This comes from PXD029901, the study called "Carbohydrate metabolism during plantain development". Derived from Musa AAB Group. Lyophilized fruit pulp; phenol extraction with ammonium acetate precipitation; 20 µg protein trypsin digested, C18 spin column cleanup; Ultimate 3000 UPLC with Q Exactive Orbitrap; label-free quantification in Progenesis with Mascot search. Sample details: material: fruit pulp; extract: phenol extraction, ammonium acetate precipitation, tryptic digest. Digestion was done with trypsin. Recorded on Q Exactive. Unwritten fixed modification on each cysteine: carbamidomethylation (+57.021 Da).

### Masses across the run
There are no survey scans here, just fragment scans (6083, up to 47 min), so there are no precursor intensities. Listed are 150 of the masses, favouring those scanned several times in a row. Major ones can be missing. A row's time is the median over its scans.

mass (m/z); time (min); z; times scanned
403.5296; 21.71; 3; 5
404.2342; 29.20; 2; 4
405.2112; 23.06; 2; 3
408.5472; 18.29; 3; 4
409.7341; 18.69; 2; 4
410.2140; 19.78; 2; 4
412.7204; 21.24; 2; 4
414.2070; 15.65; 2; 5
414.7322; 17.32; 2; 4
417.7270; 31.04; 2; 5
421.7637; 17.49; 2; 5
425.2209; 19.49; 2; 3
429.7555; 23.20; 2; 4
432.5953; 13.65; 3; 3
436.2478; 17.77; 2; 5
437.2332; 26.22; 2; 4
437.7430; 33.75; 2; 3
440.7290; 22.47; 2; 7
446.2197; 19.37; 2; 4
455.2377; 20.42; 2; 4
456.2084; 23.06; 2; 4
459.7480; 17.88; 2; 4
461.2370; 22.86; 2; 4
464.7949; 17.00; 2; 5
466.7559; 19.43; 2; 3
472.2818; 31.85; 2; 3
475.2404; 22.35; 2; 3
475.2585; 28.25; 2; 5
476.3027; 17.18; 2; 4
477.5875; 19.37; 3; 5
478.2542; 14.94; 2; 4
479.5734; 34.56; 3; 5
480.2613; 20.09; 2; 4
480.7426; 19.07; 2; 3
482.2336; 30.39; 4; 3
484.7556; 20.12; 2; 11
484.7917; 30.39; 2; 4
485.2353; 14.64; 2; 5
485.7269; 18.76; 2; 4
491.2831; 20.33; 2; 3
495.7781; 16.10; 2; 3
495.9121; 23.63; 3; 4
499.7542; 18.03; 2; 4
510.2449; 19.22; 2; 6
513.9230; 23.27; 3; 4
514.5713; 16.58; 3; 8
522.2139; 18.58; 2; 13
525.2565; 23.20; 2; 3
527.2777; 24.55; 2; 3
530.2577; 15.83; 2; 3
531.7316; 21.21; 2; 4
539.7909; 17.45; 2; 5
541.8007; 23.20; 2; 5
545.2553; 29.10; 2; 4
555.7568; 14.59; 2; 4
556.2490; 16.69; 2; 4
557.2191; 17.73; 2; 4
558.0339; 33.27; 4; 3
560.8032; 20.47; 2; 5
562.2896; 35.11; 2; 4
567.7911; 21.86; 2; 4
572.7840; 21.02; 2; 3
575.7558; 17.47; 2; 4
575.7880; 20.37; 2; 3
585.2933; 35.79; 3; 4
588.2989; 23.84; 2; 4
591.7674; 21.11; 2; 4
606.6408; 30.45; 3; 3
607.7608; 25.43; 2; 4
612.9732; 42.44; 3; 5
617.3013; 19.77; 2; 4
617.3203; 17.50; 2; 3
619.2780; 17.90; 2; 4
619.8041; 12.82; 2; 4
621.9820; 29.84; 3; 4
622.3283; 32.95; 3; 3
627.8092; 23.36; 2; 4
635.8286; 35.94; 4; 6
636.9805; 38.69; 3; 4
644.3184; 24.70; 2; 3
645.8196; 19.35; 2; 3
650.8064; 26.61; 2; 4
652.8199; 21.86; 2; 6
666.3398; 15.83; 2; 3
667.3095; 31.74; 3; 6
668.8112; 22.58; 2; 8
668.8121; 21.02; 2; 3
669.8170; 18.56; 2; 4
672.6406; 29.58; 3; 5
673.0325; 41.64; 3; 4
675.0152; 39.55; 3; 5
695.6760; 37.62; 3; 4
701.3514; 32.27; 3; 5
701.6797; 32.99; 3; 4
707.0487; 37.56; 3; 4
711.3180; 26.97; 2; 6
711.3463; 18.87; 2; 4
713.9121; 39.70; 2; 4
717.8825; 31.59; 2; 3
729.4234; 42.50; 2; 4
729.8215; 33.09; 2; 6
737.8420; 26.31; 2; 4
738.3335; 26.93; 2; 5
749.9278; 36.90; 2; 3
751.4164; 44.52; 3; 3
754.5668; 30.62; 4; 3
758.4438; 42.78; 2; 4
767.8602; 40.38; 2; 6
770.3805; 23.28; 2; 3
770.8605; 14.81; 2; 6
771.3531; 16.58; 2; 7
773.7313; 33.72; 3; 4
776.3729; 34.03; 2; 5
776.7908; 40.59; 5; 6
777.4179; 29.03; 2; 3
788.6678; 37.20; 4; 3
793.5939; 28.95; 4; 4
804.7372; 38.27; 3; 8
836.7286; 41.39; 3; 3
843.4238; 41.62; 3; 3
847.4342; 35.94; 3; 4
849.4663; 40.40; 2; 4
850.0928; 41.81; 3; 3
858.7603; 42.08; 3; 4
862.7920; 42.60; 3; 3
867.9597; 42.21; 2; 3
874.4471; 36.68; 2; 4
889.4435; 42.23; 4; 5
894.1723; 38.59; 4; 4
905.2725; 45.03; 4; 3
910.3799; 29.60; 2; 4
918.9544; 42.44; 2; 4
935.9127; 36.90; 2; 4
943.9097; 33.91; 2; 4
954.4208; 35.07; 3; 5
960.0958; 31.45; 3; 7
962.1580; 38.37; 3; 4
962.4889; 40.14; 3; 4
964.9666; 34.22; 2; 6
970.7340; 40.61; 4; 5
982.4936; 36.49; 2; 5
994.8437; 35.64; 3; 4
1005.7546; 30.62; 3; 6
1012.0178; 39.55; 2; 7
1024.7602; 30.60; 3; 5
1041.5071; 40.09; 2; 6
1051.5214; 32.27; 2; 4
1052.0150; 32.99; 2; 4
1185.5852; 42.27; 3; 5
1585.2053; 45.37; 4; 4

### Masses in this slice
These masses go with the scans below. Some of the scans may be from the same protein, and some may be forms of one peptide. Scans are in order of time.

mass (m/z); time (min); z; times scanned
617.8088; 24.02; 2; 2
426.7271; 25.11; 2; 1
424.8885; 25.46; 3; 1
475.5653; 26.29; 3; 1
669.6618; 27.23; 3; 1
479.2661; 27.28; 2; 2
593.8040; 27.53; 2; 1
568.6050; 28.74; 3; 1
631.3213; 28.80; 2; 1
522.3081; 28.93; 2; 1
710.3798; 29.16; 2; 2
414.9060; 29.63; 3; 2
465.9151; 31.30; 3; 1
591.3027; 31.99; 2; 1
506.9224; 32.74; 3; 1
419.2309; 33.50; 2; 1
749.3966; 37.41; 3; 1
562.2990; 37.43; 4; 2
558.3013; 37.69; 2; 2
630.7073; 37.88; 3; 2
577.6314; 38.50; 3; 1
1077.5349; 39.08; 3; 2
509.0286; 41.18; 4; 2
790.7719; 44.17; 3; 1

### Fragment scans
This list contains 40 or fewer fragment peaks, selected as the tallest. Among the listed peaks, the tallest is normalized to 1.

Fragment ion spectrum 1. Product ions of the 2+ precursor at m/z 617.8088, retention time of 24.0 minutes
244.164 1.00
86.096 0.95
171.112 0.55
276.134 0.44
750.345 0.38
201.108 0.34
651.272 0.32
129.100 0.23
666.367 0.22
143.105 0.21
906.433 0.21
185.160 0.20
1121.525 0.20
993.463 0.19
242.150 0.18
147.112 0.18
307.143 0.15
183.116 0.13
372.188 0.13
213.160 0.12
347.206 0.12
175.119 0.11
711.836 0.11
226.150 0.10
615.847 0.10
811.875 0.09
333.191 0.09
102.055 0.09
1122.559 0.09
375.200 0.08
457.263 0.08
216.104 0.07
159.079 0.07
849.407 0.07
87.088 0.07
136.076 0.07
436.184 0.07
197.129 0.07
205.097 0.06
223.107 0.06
Interpretation: IGASGVVSQECK
Reliability: 0.99
Interpreted peaks: L/I immonium at 86.10, E immonium at 102.06, y1 at 147.11, b2 at 171.11, b3 at 242.15, y2 at 307.14, y3 at 436.18, y5 at 651.27, y6 at 750.35, y7 at 849.41, y8 at 906.43, y9 at 993.46, y11 at 1121.53

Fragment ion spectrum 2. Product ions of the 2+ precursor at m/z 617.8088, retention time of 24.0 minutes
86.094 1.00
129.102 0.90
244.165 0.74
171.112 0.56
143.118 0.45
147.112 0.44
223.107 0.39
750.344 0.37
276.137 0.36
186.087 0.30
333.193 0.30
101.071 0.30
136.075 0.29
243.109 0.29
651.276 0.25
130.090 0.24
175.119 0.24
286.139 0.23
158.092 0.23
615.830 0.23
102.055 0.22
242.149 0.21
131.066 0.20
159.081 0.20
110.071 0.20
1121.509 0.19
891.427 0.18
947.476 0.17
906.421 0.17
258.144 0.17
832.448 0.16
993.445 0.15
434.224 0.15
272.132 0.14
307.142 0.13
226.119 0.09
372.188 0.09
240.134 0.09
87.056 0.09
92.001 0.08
Same precursor as scan 1 and at about the same time. The peaks in common include scan 1's b2, b3, y1, y2, y5 and y6.
Interpretation: IGASGVVSQECK
Reliability: 0.99
Interpreted peaks: L/I immonium at 86.09, Q immonium at 101.07, E immonium at 102.06, y1-H2O at 129.10, a2 at 143.12, y1 at 147.11, b2 at 171.11, b3 at 242.15, y2 at 307.14, y5 at 651.28, y6 at 750.34

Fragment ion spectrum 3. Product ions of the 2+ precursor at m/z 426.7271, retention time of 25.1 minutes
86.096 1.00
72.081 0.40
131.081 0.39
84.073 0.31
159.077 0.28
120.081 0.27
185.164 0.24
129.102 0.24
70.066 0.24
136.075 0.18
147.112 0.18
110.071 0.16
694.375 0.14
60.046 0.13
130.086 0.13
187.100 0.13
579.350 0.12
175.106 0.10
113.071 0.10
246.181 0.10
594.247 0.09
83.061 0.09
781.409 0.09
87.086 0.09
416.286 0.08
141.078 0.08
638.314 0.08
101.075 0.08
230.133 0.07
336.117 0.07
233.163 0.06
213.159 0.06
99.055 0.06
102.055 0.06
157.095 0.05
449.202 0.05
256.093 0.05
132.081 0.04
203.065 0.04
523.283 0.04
Interpretation: ASDYGLVK
Reliability: 0.50
Not ruled out: ASDYGIVK, 0.50
I/L variants: identical fragment masses.
Interpreted peaks (first sequence): V immonium at 72.08, L/I immonium at 86.10, y1-H2O at 129.10, y1-NH3 at 130.09, a2 at 131.08, Y immonium at 136.08, y1 at 147.11, b2 at 159.08, LV-CO internal at 185.16, SD internal at 203.07, LV internal at 213.16, y2 at 246.18, b3-H2O at 256.09, DYG internal at 336.12, y4 at 416.29, DYGL internal at 449.20, y5 at 579.35, y6 at 694.38, y7 at 781.41

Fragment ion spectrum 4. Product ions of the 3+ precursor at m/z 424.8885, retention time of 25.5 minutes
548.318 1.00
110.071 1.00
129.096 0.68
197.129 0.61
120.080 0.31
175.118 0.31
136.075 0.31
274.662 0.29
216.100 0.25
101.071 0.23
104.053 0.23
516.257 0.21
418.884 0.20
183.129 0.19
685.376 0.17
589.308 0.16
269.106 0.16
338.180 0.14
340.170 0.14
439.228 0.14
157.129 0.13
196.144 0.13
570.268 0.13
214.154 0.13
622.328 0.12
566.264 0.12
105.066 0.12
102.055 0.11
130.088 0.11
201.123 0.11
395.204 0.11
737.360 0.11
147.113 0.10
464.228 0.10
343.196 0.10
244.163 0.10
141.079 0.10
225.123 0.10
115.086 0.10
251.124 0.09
Interpretation: QLSQMHPIYR
Reliability: 0.99
Interpreted peaks: a1 at 101.07, M immonium at 104.05, H immonium at 110.07, Y immonium at 136.08, y1 at 175.12, LS internal at 201.12, a2 at 214.15, b2-NH3 at 225.12, MH internal at 269.11, y4++ at 274.66, y2 at 338.18, parent-H2O+++ at 418.88, b4-H2O at 439.23, y7-NH3++ at 464.23, y8++ at 516.26, y4 at 548.32, b5-H2O at 570.27, y5 at 685.38

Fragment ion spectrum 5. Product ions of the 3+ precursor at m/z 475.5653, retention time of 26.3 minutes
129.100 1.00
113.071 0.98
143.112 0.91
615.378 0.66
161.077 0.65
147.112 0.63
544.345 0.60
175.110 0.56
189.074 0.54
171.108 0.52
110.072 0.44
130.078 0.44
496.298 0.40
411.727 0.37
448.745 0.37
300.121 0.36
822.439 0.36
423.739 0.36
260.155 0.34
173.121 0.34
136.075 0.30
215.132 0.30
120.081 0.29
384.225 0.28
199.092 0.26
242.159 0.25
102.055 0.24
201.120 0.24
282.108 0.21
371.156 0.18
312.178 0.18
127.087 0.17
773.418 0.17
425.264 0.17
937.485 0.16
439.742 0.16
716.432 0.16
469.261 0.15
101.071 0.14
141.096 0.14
Interpretation: GMAVEDPAAEHGLK
Reliability: 0.60
Interpreted peaks: E immonium at 102.06, H immonium at 110.07, y1 at 147.11, a2 at 161.08, y8++ at 411.73, y8 at 822.44, y9 at 937.49

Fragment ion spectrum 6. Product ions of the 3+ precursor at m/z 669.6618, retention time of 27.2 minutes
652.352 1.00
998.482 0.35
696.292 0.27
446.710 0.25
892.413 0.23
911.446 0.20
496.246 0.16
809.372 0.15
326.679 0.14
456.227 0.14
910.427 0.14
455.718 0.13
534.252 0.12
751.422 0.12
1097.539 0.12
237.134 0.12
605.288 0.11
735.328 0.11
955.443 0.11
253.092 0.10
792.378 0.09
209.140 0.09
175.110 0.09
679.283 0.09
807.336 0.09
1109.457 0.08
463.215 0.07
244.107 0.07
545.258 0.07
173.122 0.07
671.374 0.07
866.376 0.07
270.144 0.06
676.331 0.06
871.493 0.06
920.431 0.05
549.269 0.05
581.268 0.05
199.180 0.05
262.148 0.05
Interpretation: HVDTGADITVSCVPVGHSR
Reliability: 0.99
Interpreted peaks: a2 at 209.14, b2 at 237.13, y2 at 262.15, y6++ at 326.68, b9-H2O++ at 446.71, b9++ at 455.72, y4 at 456.23, b10-H2O++ at 496.25, y10++ at 549.27, b6 at 581.27, y6 at 652.35, b7 at 696.29, y7 at 751.42, b8 at 809.37, b9-H2O at 892.41, b9 at 910.43, y8 at 911.45, y9 at 998.48, y10 at 1097.54

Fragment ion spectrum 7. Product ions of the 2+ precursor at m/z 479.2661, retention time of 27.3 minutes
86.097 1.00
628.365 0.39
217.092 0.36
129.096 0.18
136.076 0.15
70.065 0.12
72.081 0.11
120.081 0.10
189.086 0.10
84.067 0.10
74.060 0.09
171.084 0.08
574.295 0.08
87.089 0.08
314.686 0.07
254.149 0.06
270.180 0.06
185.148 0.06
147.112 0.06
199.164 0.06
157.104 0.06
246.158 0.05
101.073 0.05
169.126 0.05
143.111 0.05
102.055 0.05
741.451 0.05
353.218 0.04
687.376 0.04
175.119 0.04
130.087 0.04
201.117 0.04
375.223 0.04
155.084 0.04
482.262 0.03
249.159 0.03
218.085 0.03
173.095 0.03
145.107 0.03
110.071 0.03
Interpretation: TDIPGVVEK
Reliability: 0.98
Interpreted peaks: P immonium at 70.07, V immonium at 72.08, a1 at 74.06, L/I immonium at 86.10, E immonium at 102.06, y1-NH3 at 130.09, y1 at 147.11, a2 at 189.09, PGV internal at 254.15, y6++ at 314.69, PGVV internal at 353.22, y3 at 375.22, PGVVE internal at 482.26, y6 at 628.37, y7 at 741.45

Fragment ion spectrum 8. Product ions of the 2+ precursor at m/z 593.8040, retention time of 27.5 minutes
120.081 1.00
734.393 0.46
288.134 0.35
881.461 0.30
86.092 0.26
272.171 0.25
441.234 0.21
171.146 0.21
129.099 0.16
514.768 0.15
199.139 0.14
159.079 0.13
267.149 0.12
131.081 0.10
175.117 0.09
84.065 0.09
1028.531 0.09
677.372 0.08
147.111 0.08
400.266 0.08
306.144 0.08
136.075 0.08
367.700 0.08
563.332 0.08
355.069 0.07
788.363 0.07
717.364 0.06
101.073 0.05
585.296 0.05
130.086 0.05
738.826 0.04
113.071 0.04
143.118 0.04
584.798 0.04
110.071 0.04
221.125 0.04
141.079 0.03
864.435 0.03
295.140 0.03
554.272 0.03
Interpretation: GTFFGNYKPR
Reliability: 0.99
Interpreted peaks: F immonium at 120.08, a2 at 131.08, Y immonium at 136.08, b2 at 159.08, y1 at 175.12, y2 at 272.17, b3-H2O at 288.13, b3 at 306.14, y6++ at 367.70, y3 at 400.27, y7++ at 441.23, y8++ at 514.77, y4 at 563.33, parent-H2O++ at 584.80, parent-H2O++ M+1 at 585.30, y5 at 677.37, y6-NH3 at 717.36, y6 at 734.39, y7-NH3 at 864.44, y7 at 881.46, y8 at 1028.53

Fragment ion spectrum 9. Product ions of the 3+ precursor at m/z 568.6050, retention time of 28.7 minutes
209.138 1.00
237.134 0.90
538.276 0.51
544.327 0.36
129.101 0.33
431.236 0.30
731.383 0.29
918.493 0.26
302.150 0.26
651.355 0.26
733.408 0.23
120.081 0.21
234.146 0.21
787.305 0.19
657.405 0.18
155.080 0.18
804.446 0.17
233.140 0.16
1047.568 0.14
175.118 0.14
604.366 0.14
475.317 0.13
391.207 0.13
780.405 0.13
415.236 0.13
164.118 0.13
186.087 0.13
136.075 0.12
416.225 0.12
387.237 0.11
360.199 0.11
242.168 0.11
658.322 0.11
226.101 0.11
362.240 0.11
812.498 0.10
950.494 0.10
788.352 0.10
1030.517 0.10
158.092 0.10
Interpretation: THCCVEPYIIAANR
Reliability: 0.90
Interpreted peaks: Y immonium at 136.08, y1-NH3 at 158.09, y1 at 175.12, y3 at 360.20, y4 at 431.24, y5 at 544.33, y6 at 657.41

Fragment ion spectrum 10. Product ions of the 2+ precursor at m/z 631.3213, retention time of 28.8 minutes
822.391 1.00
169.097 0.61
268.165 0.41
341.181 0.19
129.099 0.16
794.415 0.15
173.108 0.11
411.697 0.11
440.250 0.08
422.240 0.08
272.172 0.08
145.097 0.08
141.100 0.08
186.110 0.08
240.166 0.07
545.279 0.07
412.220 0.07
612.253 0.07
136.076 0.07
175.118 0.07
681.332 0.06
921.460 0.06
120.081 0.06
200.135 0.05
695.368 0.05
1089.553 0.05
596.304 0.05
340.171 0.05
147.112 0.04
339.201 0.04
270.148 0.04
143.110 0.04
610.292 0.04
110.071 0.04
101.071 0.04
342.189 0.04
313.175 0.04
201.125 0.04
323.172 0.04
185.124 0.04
Interpretation: ATPAVPIGGCYR
Reliability: 0.99
Interpreted peaks: Y immonium at 136.08, a2 at 145.10, PA internal at 169.10, y1 at 175.12, PAV internal at 268.17, b4-H2O at 323.17, b4 at 341.18, y7++ at 411.70, b5-H2O at 422.24, b5 at 440.25, y10++ at 545.28, y5 at 612.25, y7 at 822.39, y8 at 921.46, y10 at 1089.55

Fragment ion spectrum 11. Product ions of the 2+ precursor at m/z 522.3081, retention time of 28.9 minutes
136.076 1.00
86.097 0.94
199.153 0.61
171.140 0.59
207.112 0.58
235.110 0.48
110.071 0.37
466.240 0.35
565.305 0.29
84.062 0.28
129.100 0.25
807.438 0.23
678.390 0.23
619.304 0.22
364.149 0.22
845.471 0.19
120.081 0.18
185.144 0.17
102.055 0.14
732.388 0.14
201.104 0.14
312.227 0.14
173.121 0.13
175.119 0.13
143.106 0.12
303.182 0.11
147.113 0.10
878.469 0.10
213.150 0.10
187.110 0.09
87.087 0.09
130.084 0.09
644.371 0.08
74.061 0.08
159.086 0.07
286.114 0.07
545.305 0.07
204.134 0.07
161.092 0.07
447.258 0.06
Interpretation: VVLIGDSGVGK
Reliability: 0.90
Interpreted peaks: L/I immonium at 86.10, y1 at 147.11, y2-NH3 at 187.11, y2 at 204.13, b3 at 312.23, y5 at 447.26, y7 at 619.30, y8 at 732.39, y9 at 845.47
Probably co-isolated: YAELVYAGR, 2+, precursor 521.27. Ions: y1 at 175.12, b2 at 235.11, b3 at 364.15, y4 at 466.24, y5 at 565.31, y6 at 678.39, y7 at 807.44, y8 at 878.47

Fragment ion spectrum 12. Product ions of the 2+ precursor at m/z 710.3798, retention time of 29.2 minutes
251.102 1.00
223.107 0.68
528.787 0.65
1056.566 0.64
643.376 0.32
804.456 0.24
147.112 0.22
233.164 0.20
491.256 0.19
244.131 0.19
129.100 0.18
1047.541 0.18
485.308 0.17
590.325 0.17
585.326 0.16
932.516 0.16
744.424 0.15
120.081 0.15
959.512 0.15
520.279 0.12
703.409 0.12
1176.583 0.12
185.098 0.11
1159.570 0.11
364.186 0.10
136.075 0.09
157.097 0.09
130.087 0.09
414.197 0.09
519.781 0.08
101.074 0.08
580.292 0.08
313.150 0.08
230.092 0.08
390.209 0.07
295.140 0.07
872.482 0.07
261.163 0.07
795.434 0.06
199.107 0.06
Interpretation: SYLPSQTPTGLQK
Reliability: 0.99
Interpreted peaks: y1-H2O at 129.10, y1-NH3 at 130.09, Y immonium at 136.08, y1 at 147.11, TP internal at 199.11, a2 at 223.11, b2 at 251.10, PSQ-H2O internal at 295.14, PSQ internal at 313.15, b3 at 364.19, PSQT internal at 414.20, y10-H2O++ at 519.78, y10-NH3++ at 520.28, y10++ at 528.79, y11++ at 585.33, y6 at 643.38, y7 at 744.42, y8 at 872.48, y9 at 959.51, y10 at 1056.57

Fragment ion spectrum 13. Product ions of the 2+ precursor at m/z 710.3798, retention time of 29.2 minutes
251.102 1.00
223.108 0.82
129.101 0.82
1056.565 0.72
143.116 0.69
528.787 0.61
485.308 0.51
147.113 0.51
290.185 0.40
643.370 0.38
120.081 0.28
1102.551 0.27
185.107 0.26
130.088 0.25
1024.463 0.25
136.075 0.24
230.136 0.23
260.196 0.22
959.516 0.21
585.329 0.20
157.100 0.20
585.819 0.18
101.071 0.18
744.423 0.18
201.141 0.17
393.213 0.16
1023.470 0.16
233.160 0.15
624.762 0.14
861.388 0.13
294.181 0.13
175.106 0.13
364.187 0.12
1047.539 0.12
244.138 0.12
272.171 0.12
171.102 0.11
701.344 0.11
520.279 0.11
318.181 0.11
Same precursor as scan 12 and at about the same time. The peaks in common include scan 12's b3, y1, y6, y7, y9, y10, y10++ and y11++.
Interpretation: SYLPSQTPTGLQK
Reliability: 0.98
Interpreted peaks: Q immonium at 101.07, y1-H2O at 129.10, y1-NH3 at 130.09, Y immonium at 136.08, y1 at 147.11, a2 at 223.11, b2 at 251.10, b3 at 364.19, y10-NH3++ at 520.28, y10++ at 528.79, y11++ at 585.33, y6 at 643.37, y7 at 744.42, y9 at 959.52, y10 at 1056.57

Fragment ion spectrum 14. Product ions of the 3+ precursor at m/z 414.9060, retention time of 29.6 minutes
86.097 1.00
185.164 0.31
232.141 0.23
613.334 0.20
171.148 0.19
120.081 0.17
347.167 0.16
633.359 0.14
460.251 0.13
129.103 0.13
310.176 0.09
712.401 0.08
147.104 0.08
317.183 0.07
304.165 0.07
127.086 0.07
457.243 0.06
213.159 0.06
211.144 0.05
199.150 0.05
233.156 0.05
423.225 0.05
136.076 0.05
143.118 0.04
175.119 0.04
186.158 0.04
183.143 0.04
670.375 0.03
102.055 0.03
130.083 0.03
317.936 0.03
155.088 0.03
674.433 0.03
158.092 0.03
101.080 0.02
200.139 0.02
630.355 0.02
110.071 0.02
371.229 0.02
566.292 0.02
Interpretation: LKEIEGIIDGR
Reliability: 0.99
Interpreted peaks: L/I immonium at 86.10, E immonium at 102.06, y1-NH3 at 158.09, y1 at 175.12, y2 at 232.14, y3 at 347.17, b3 at 371.23, y4 at 460.25, y6-NH3 at 613.33, y6 at 630.36, b6 at 670.38

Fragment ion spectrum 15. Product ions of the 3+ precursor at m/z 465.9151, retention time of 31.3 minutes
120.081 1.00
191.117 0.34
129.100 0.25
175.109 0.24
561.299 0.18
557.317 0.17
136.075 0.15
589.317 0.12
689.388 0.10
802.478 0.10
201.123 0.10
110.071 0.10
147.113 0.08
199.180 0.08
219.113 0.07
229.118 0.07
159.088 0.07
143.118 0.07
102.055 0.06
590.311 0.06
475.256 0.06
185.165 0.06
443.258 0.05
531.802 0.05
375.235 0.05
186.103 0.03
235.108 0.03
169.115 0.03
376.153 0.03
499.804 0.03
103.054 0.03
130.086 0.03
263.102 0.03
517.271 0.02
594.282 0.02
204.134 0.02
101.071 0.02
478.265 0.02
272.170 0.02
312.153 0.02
Interpretation: AFDLM(ox)LKGESLR
Reliability: 0.99
Interpreted peaks: E immonium at 102.06, F immonium at 120.08, a2 at 191.12, SL internal at 201.12, b2 at 219.11, DL internal at 229.12, FD-CO internal at 235.11, FD internal at 263.10, y3 at 375.24, DLM(ox) internal at 376.15, y8-CH4SO++ at 443.26, y8++ at 475.26, y9-CH4SO++ at 499.80, y9++ at 531.80, y10-CH4SO++ at 557.32, y5 at 561.30, y10++ at 589.32, y6 at 689.39, y7 at 802.48

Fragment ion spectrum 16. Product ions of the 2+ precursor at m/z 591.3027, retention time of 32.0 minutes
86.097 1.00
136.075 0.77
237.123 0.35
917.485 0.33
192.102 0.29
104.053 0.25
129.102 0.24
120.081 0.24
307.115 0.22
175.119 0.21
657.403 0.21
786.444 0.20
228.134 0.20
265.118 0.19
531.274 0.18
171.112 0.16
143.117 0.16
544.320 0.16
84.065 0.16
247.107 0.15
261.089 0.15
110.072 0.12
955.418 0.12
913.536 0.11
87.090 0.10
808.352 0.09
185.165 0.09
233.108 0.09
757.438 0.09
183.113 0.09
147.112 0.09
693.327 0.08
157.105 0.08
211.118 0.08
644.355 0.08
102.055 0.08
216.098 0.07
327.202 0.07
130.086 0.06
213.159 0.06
Interpretation: YTMEINALAR
Reliability: 0.99
Interpreted peaks: L/I immonium at 86.10, E immonium at 102.06, M immonium at 104.05, Y immonium at 136.08, y1 at 175.12, IN internal at 228.13, a2 at 237.12, b2-H2O at 247.11, ME internal at 261.09, b2 at 265.12, y5 at 544.32, y6 at 657.40, y7 at 786.44, y8 at 917.49
Probably co-isolated: AVVGVILPGETK, 2+, precursor 591.86. Ions: y1 at 147.11, b2 at 171.11, b4 at 327.20, y5 at 531.27, y6 at 644.36, y9 at 913.54

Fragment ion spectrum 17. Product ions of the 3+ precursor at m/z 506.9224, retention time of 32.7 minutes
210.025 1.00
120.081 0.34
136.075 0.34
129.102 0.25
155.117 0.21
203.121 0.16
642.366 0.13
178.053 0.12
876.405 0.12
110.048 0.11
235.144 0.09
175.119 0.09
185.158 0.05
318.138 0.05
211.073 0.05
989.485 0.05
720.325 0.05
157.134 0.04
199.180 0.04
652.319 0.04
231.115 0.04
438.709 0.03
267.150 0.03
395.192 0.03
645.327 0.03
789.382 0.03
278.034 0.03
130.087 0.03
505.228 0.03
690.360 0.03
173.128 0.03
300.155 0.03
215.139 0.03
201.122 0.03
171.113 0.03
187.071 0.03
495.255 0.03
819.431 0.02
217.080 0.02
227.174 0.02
Interpretation: VMDAIISHGCFLR
Reliability: 0.99
Interpreted peaks: F immonium at 120.08, y1 at 175.12, a2 at 203.12, b2 at 231.12, DAI internal at 300.16, y6++ at 395.19, y7++ at 438.71, y8++ at 495.26, y5 at 652.32, y6 at 789.38, y7 at 876.41, y8 at 989.49

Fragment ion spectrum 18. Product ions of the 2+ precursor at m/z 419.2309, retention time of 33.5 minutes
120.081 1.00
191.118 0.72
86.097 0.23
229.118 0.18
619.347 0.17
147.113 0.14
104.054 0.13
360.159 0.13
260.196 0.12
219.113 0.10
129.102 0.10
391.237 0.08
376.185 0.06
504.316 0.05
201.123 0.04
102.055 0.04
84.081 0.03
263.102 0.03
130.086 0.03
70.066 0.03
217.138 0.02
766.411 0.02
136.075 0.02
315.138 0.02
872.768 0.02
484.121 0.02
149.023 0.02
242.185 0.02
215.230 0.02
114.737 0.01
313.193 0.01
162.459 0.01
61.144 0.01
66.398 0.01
Interpretation: AFDLMLK
Reliability: 0.99
Interpreted peaks: K-NH3 immonium at 84.08, L/I immonium at 86.10, M immonium at 104.05, F immonium at 120.08, y1-H2O at 129.10, y1-NH3 at 130.09, y1 at 147.11, a2 at 191.12, DL-CO internal at 201.12, b2 at 219.11, DL internal at 229.12, y2-H2O at 242.19, y2 at 260.20, FD internal at 263.10, DLM internal at 360.16, FDL internal at 376.19, y3 at 391.24, y4 at 504.32, y5 at 619.35, y6 at 766.41

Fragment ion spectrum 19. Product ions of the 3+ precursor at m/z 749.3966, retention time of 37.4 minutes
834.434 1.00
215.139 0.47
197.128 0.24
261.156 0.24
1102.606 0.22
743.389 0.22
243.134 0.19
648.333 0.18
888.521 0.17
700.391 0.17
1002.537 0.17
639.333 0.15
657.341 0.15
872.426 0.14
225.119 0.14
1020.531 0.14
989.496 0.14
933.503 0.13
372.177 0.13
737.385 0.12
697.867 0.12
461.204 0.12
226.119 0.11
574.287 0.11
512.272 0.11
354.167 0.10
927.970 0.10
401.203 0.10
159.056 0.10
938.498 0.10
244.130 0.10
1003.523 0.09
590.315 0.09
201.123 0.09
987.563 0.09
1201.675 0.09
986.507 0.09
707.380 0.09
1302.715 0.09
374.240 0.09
Interpretation: ELELDKFITHSVPFSEINK
Reliability: 0.99
Interpreted peaks: a2 at 215.14, b2 at 243.13, y2-NH3 at 244.13, y2 at 261.16, b3-H2O at 354.17, b3 at 372.18, y3 at 374.24, PFSE internal at 461.20, PFSEI internal at 574.29, y5 at 590.32, b11-H2O++ at 648.33, b11++ at 657.34, b12-H2O++ at 697.87, y6 at 737.39, parent-H2O+++ at 743.39, y7 at 834.43, b16-H2O++ at 927.97, y8 at 933.50, y9 at 1020.53
Probably co-isolated: VPTVDVSVVDLTVR, 2+, precursor 749.93. Ions: b2 at 197.13, b5 at 512.27, y8 at 888.52, y10 at 1102.61, y11 at 1201.68

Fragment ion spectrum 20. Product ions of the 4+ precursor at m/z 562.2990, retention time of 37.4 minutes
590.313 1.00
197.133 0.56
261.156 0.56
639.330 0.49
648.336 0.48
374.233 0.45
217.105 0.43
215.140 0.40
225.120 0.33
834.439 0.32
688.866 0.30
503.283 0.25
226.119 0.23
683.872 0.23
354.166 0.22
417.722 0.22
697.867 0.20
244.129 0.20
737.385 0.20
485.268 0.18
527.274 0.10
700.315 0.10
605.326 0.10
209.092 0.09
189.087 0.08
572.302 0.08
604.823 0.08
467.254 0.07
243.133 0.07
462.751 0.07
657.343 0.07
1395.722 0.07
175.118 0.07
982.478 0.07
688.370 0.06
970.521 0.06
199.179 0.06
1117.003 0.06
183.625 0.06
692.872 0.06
The same neutral mass as scan 19, at another charge and at about the same time. Recurring here: that scan's b2, b11++, y2, y3, y5, y6 and y7.
Interpretation: ELELDKFITHSVPFSEINK
Reliability: 0.99
Interpreted peaks: a2 at 215.14, b2-H2O at 225.12, b2 at 243.13, y2-NH3 at 244.13, y2 at 261.16, b3-H2O at 354.17, y3 at 374.23, y7++ at 417.72, y8++ at 467.25, b4 at 485.27, y4 at 503.28, y5-H2O at 572.30, y5 at 590.31, b10-H2O++ at 604.82, b10-H2O++ M+1 at 605.33, b11-H2O++ at 648.34, b11++ at 657.34, b12-H2O++ at 697.87, y6 at 737.39, y7 at 834.44, b8-H2O at 970.52, b12-NH3 at 1395.72

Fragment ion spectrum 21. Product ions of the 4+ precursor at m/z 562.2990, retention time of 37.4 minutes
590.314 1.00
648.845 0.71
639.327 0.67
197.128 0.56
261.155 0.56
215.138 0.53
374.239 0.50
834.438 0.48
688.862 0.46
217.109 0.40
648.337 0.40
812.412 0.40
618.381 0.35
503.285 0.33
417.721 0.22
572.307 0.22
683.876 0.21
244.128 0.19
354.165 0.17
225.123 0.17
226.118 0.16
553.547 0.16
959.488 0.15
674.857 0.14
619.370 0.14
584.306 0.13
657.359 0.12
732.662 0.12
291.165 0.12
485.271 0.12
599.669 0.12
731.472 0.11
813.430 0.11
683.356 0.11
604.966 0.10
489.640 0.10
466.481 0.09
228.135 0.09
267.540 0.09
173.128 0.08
Same precursor as scan 20 and at about the same time. Recurring here: scan 20's y2, y3, y4, y5, y7 and y7++.
Interpretation: ELELDKFITHSVPFSEINK
Reliability: 0.90
Interpreted peaks: VP internal at 197.13, a2 at 215.14, b2-H2O at 225.12, IN internal at 228.14, y2-NH3 at 244.13, y2 at 261.16, b3-H2O at 354.17, y3 at 374.24, y7++ at 417.72, y4-H2O at 485.27, y4 at 503.29, y5-H2O at 572.31, y5 at 590.31, b11-H2O++ at 648.34, y7 at 834.44

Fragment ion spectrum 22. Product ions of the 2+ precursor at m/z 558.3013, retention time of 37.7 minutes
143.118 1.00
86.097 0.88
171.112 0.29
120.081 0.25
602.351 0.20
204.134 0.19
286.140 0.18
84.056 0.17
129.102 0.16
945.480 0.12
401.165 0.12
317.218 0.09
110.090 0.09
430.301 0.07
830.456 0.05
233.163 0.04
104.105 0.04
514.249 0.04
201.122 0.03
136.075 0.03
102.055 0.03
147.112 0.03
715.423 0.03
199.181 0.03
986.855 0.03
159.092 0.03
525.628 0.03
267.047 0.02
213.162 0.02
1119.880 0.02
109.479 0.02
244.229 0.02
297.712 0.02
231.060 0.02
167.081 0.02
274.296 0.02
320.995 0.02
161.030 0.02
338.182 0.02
Interpretation: GLDDIGDLLGK
Reliability: 0.99
Interpreted peaks: L/I immonium at 86.10, y1-H2O at 129.10, a2 at 143.12, y1 at 147.11, b2 at 171.11, y2 at 204.13, DD internal at 231.06, b3 at 286.14, y3 at 317.22, b4 at 401.17, y4 at 430.30, b5 at 514.25, y6 at 602.35, y7 at 715.42, y8 at 830.46, y9 at 945.48

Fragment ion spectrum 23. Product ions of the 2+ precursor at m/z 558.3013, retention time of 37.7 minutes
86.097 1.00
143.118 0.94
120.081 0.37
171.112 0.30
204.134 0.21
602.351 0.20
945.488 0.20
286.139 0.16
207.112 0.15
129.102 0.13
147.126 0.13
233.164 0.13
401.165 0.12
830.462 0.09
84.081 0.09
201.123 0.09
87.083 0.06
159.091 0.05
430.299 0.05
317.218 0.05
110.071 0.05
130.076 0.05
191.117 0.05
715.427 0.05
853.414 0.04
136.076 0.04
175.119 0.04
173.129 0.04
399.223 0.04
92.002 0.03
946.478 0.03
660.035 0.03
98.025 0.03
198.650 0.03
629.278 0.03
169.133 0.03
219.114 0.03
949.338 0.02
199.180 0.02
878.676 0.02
Same precursor as scan 22 and at about the same time. Shared peaks include scan 22's b4, y2, y3, y4, y6, y7, y8 and y9.
Interpretation: GLDDIGDLLGK
Reliability: 0.99
Interpreted peaks: K-NH3 immonium at 84.08, L/I immonium at 86.10, y1-H2O at 129.10, a2 at 143.12, b2 at 171.11, y2 at 204.13, b3 at 286.14, y3 at 317.22, IGDL internal at 399.22, b4 at 401.17, y4 at 430.30, y6 at 602.35, y7 at 715.43, y8 at 830.46, y9 at 945.49

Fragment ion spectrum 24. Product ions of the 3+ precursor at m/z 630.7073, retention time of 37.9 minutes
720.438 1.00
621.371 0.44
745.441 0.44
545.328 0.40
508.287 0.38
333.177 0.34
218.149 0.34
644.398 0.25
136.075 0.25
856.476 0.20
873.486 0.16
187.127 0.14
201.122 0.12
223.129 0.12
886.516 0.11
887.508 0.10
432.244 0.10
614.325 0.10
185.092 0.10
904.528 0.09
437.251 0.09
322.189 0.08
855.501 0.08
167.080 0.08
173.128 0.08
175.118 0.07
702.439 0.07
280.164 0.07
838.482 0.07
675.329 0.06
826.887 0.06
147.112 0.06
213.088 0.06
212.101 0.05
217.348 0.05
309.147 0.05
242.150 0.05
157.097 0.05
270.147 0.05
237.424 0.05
Interpretation: SVLHALVPSLQTVLVDAK
Reliability: 0.99
Interpreted peaks: y1 at 147.11, PS-CO internal at 157.10, PS-H2O internal at 167.08, PS internal at 185.09, y2-NH3 at 201.12, y2 at 218.15, LQ internal at 242.15, LHA internal at 322.19, y3 at 333.18, y4 at 432.24, b4 at 437.25, b5 at 508.29, y5 at 545.33, b6 at 621.37, y6 at 644.40, b7 at 720.44, y7 at 745.44, y8-H2O at 855.50, y8-NH3 at 856.48, b9-H2O at 886.52, b9 at 904.53

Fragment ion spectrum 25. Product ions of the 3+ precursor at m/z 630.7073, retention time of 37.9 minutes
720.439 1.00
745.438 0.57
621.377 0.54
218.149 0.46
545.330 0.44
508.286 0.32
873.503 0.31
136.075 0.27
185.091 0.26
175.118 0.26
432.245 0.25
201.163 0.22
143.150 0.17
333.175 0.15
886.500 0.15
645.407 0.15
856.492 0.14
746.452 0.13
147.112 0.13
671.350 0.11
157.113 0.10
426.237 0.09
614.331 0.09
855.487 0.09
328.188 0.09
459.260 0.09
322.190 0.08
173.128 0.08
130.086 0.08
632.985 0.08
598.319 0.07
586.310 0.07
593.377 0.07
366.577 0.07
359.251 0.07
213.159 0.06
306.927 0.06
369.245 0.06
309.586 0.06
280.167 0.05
Same precursor as scan 24 and at about the same time. The peaks in common include that scan's b6, b7, y1, y2, y3, y4, y5 and y7.
Interpretation: SVLHALVPSLQTVLVDAK
Reliability: 0.99
Interpreted peaks: y1-NH3 at 130.09, y1 at 147.11, PS internal at 185.09, VL internal at 213.16, y2 at 218.15, LVD internal at 328.19, y3 at 333.18, PSLQ internal at 426.24, y4 at 432.25, b5 at 508.29, y5 at 545.33, a6 at 593.38, b6 at 621.38, b7 at 720.44, y7 at 745.44, y8-H2O at 855.49, y8 at 873.50, b9-H2O at 886.50

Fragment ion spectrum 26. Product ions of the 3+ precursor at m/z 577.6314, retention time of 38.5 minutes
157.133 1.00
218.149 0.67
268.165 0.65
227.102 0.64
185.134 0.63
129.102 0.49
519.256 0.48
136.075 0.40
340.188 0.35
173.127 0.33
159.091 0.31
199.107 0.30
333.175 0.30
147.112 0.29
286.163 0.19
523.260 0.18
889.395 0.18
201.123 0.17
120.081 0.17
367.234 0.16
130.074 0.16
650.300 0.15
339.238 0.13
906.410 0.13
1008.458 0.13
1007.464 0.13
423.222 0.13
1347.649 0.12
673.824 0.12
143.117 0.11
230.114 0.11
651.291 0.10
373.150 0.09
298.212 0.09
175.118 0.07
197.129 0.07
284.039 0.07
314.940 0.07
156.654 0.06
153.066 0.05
Interpretation: no reliable match

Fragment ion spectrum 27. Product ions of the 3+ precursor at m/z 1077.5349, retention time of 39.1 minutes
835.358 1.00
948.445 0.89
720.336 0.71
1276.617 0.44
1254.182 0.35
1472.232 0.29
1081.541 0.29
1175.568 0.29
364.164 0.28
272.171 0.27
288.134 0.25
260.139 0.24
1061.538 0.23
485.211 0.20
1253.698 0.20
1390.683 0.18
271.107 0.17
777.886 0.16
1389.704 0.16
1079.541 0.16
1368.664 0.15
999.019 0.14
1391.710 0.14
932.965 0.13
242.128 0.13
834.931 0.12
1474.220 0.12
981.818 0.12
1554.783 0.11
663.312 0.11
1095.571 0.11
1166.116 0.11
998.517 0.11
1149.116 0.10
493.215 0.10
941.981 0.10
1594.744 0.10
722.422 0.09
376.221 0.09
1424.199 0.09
Interpretation: no confident match

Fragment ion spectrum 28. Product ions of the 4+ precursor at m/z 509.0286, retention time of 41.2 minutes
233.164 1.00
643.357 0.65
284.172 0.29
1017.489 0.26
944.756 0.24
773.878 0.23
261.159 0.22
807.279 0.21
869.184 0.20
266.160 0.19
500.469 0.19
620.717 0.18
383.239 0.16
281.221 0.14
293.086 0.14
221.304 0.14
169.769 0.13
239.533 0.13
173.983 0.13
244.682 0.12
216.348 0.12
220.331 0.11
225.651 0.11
Interpretation: LFILDYHDLFLPYVHK
Reliability: 0.90
Interpreted peaks: a2 at 233.16, b2 at 261.16, y2-H2O at 266.16, y2 at 284.17, y3 at 383.24, y5 at 643.36, y12++ at 773.88, b8 at 1017.49

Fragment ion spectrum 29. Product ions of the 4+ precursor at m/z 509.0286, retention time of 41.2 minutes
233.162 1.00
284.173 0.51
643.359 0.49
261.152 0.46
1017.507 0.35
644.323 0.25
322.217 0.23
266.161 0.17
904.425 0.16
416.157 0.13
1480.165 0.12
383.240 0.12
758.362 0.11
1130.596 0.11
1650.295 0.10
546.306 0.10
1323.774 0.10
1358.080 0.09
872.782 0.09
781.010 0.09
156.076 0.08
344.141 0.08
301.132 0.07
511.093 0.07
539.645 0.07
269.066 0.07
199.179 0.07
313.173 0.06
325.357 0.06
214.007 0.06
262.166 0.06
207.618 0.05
The same precursor as scan 28 and at about the same time. Shared peaks include scan 28's b8, y2, y3 and y5.
Interpretation: LFILDYHDLFLPYVHK
Reliability: 0.90
Interpreted peaks: y2-H2O at 266.16, y2 at 284.17, YH internal at 301.13, y3 at 383.24, DYH internal at 416.16, y4 at 546.31, y5 at 643.36, b8 at 1017.51, b9 at 1130.60

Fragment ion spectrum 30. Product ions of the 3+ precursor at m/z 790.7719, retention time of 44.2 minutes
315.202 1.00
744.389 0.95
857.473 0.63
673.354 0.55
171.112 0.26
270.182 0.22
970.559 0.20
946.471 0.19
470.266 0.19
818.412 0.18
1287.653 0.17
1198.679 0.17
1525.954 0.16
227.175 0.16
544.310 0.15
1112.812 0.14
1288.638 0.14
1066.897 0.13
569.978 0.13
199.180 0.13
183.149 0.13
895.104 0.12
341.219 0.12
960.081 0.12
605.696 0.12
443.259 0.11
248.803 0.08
Interpretation: AVVAEYGQQILDLLLAETQPAK
Reliability: 0.99
Interpreted peaks: b2 at 171.11, IL-CO internal at 199.18, IL internal at 227.18, b3 at 270.18, y3 at 315.20, b4 at 341.22, y4 at 443.26, b5 at 470.27, y5 at 544.31, y6 at 673.35, y7 at 744.39, b8 at 818.41, y8 at 857.47, b9 at 946.47, y9 at 970.56, y11 at 1198.68, b12 at 1287.65

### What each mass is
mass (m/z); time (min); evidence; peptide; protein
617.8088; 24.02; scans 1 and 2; IGASGVVSQECK; (wild Malaysian banana) hypothetical protein (A0A8D6ZNI1)
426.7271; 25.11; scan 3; ASDYGLVK (I or L uncertain); Glucose-1-phosphate adenylyltransferase (A0A8D6ZQX7)
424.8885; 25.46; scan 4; QLSQMHPIYR; Lipoxygenase (A0A804IAY4)
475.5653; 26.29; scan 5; GMAVEDPAAEHGLK (uncertain); Lipoxygenase (A0A804IAY4), if the peptide is right
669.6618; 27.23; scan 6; HVDTGADITVSCVPVGHSR; Glucose-1-phosphate adenylyltransferase (A0A8D6ZQX7)
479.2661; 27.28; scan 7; TDIPGVVEK; Alcohol dehydrogenase 1 (A0A804I143)
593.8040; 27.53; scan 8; GTFFGNYKPR; Alcohol dehydrogenase 1 (A0A804I143)
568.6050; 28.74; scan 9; THCCVEPYIIAANR; Lipoxygenase (A0A804IAY4)
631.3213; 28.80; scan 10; ATPAVPIGGCYR; Glucose-1-phosphate adenylyltransferase (A0A8D6ZQX7)
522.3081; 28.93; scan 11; VVLIGDSGVGK; (wild Malaysian banana) hypothetical protein (A0A804JI44)
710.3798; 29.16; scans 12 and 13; SYLPSQTPTGLQK; Lipoxygenase (A0A804IAY4)
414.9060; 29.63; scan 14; LKEIEGIIDGR; Lipoxygenase (A0A804IAY4)
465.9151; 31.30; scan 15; AFDLM(ox)LKGESLR; Alcohol dehydrogenase 1 (A0A804I143)
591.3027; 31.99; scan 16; YTMEINALAR; Lipoxygenase (A0A804IAY4)
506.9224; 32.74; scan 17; VMDAIISHGCFLR; Glucose-1-phosphate adenylyltransferase (A0A8D6ZQX7)
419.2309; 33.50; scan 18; AFDLMLK; Alcohol dehydrogenase 1 (A0A804I143)
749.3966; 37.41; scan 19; ELELDKFITHSVPFSEINK; Alcohol dehydrogenase 1 (A0A804I143)
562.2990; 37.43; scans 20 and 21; ELELDKFITHSVPFSEINK; Alcohol dehydrogenase 1 (A0A804I143)
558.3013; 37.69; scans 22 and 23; GLDDIGDLLGK; Lipoxygenase (A0A804IAY4)
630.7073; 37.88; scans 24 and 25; SVLHALVPSLQTVLVDAK; Lipoxygenase (A0A804IAY4)
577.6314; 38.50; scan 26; unknown; -
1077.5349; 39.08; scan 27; unknown; -
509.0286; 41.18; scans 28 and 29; LFILDYHDLFLPYVHK; a variant or close relative of Lipoxygenase (A0A804IAY4)
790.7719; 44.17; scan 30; AVVAEYGQQILDLLLAETQPAK; (wild Malaysian banana) hypothetical protein (A0A8D6ZNI1)

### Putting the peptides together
- Scans 1, 2 and 30: 2 peptides of (wild Malaysian banana) hypothetical protein (GSMUA_88460.1, A0A8D6ZNI1, Musa acuminata). These scans cover residues 316-349 of its 515 residues.
- Scans 3, 6, 10 and 17: 4 peptides of Glucose-1-phosphate adenylyltransferase (GSMUA_224990.1, A0A8D6ZQX7, Musa acuminata). These scans cover residues 117-128, 251-277 and 418-430 of its 541 residues.
- Scans 4, 9, 12, 13, 14, 16, 22, 23, 24, 25, 28 and 29: 8 peptides of Lipoxygenase (GSMUA_214390.1, A0A804IAY4, Musa acuminata) or of its close relatives. Scan 5 may belong here too.
- Scans 7, 8, 15, 18, 19, 20 and 21: 5 peptides of Alcohol dehydrogenase 1 (GSMUA_65010.1, A0A804I143, Musa acuminata). These scans cover residues 320-338 and 343-373 of its 380 residues.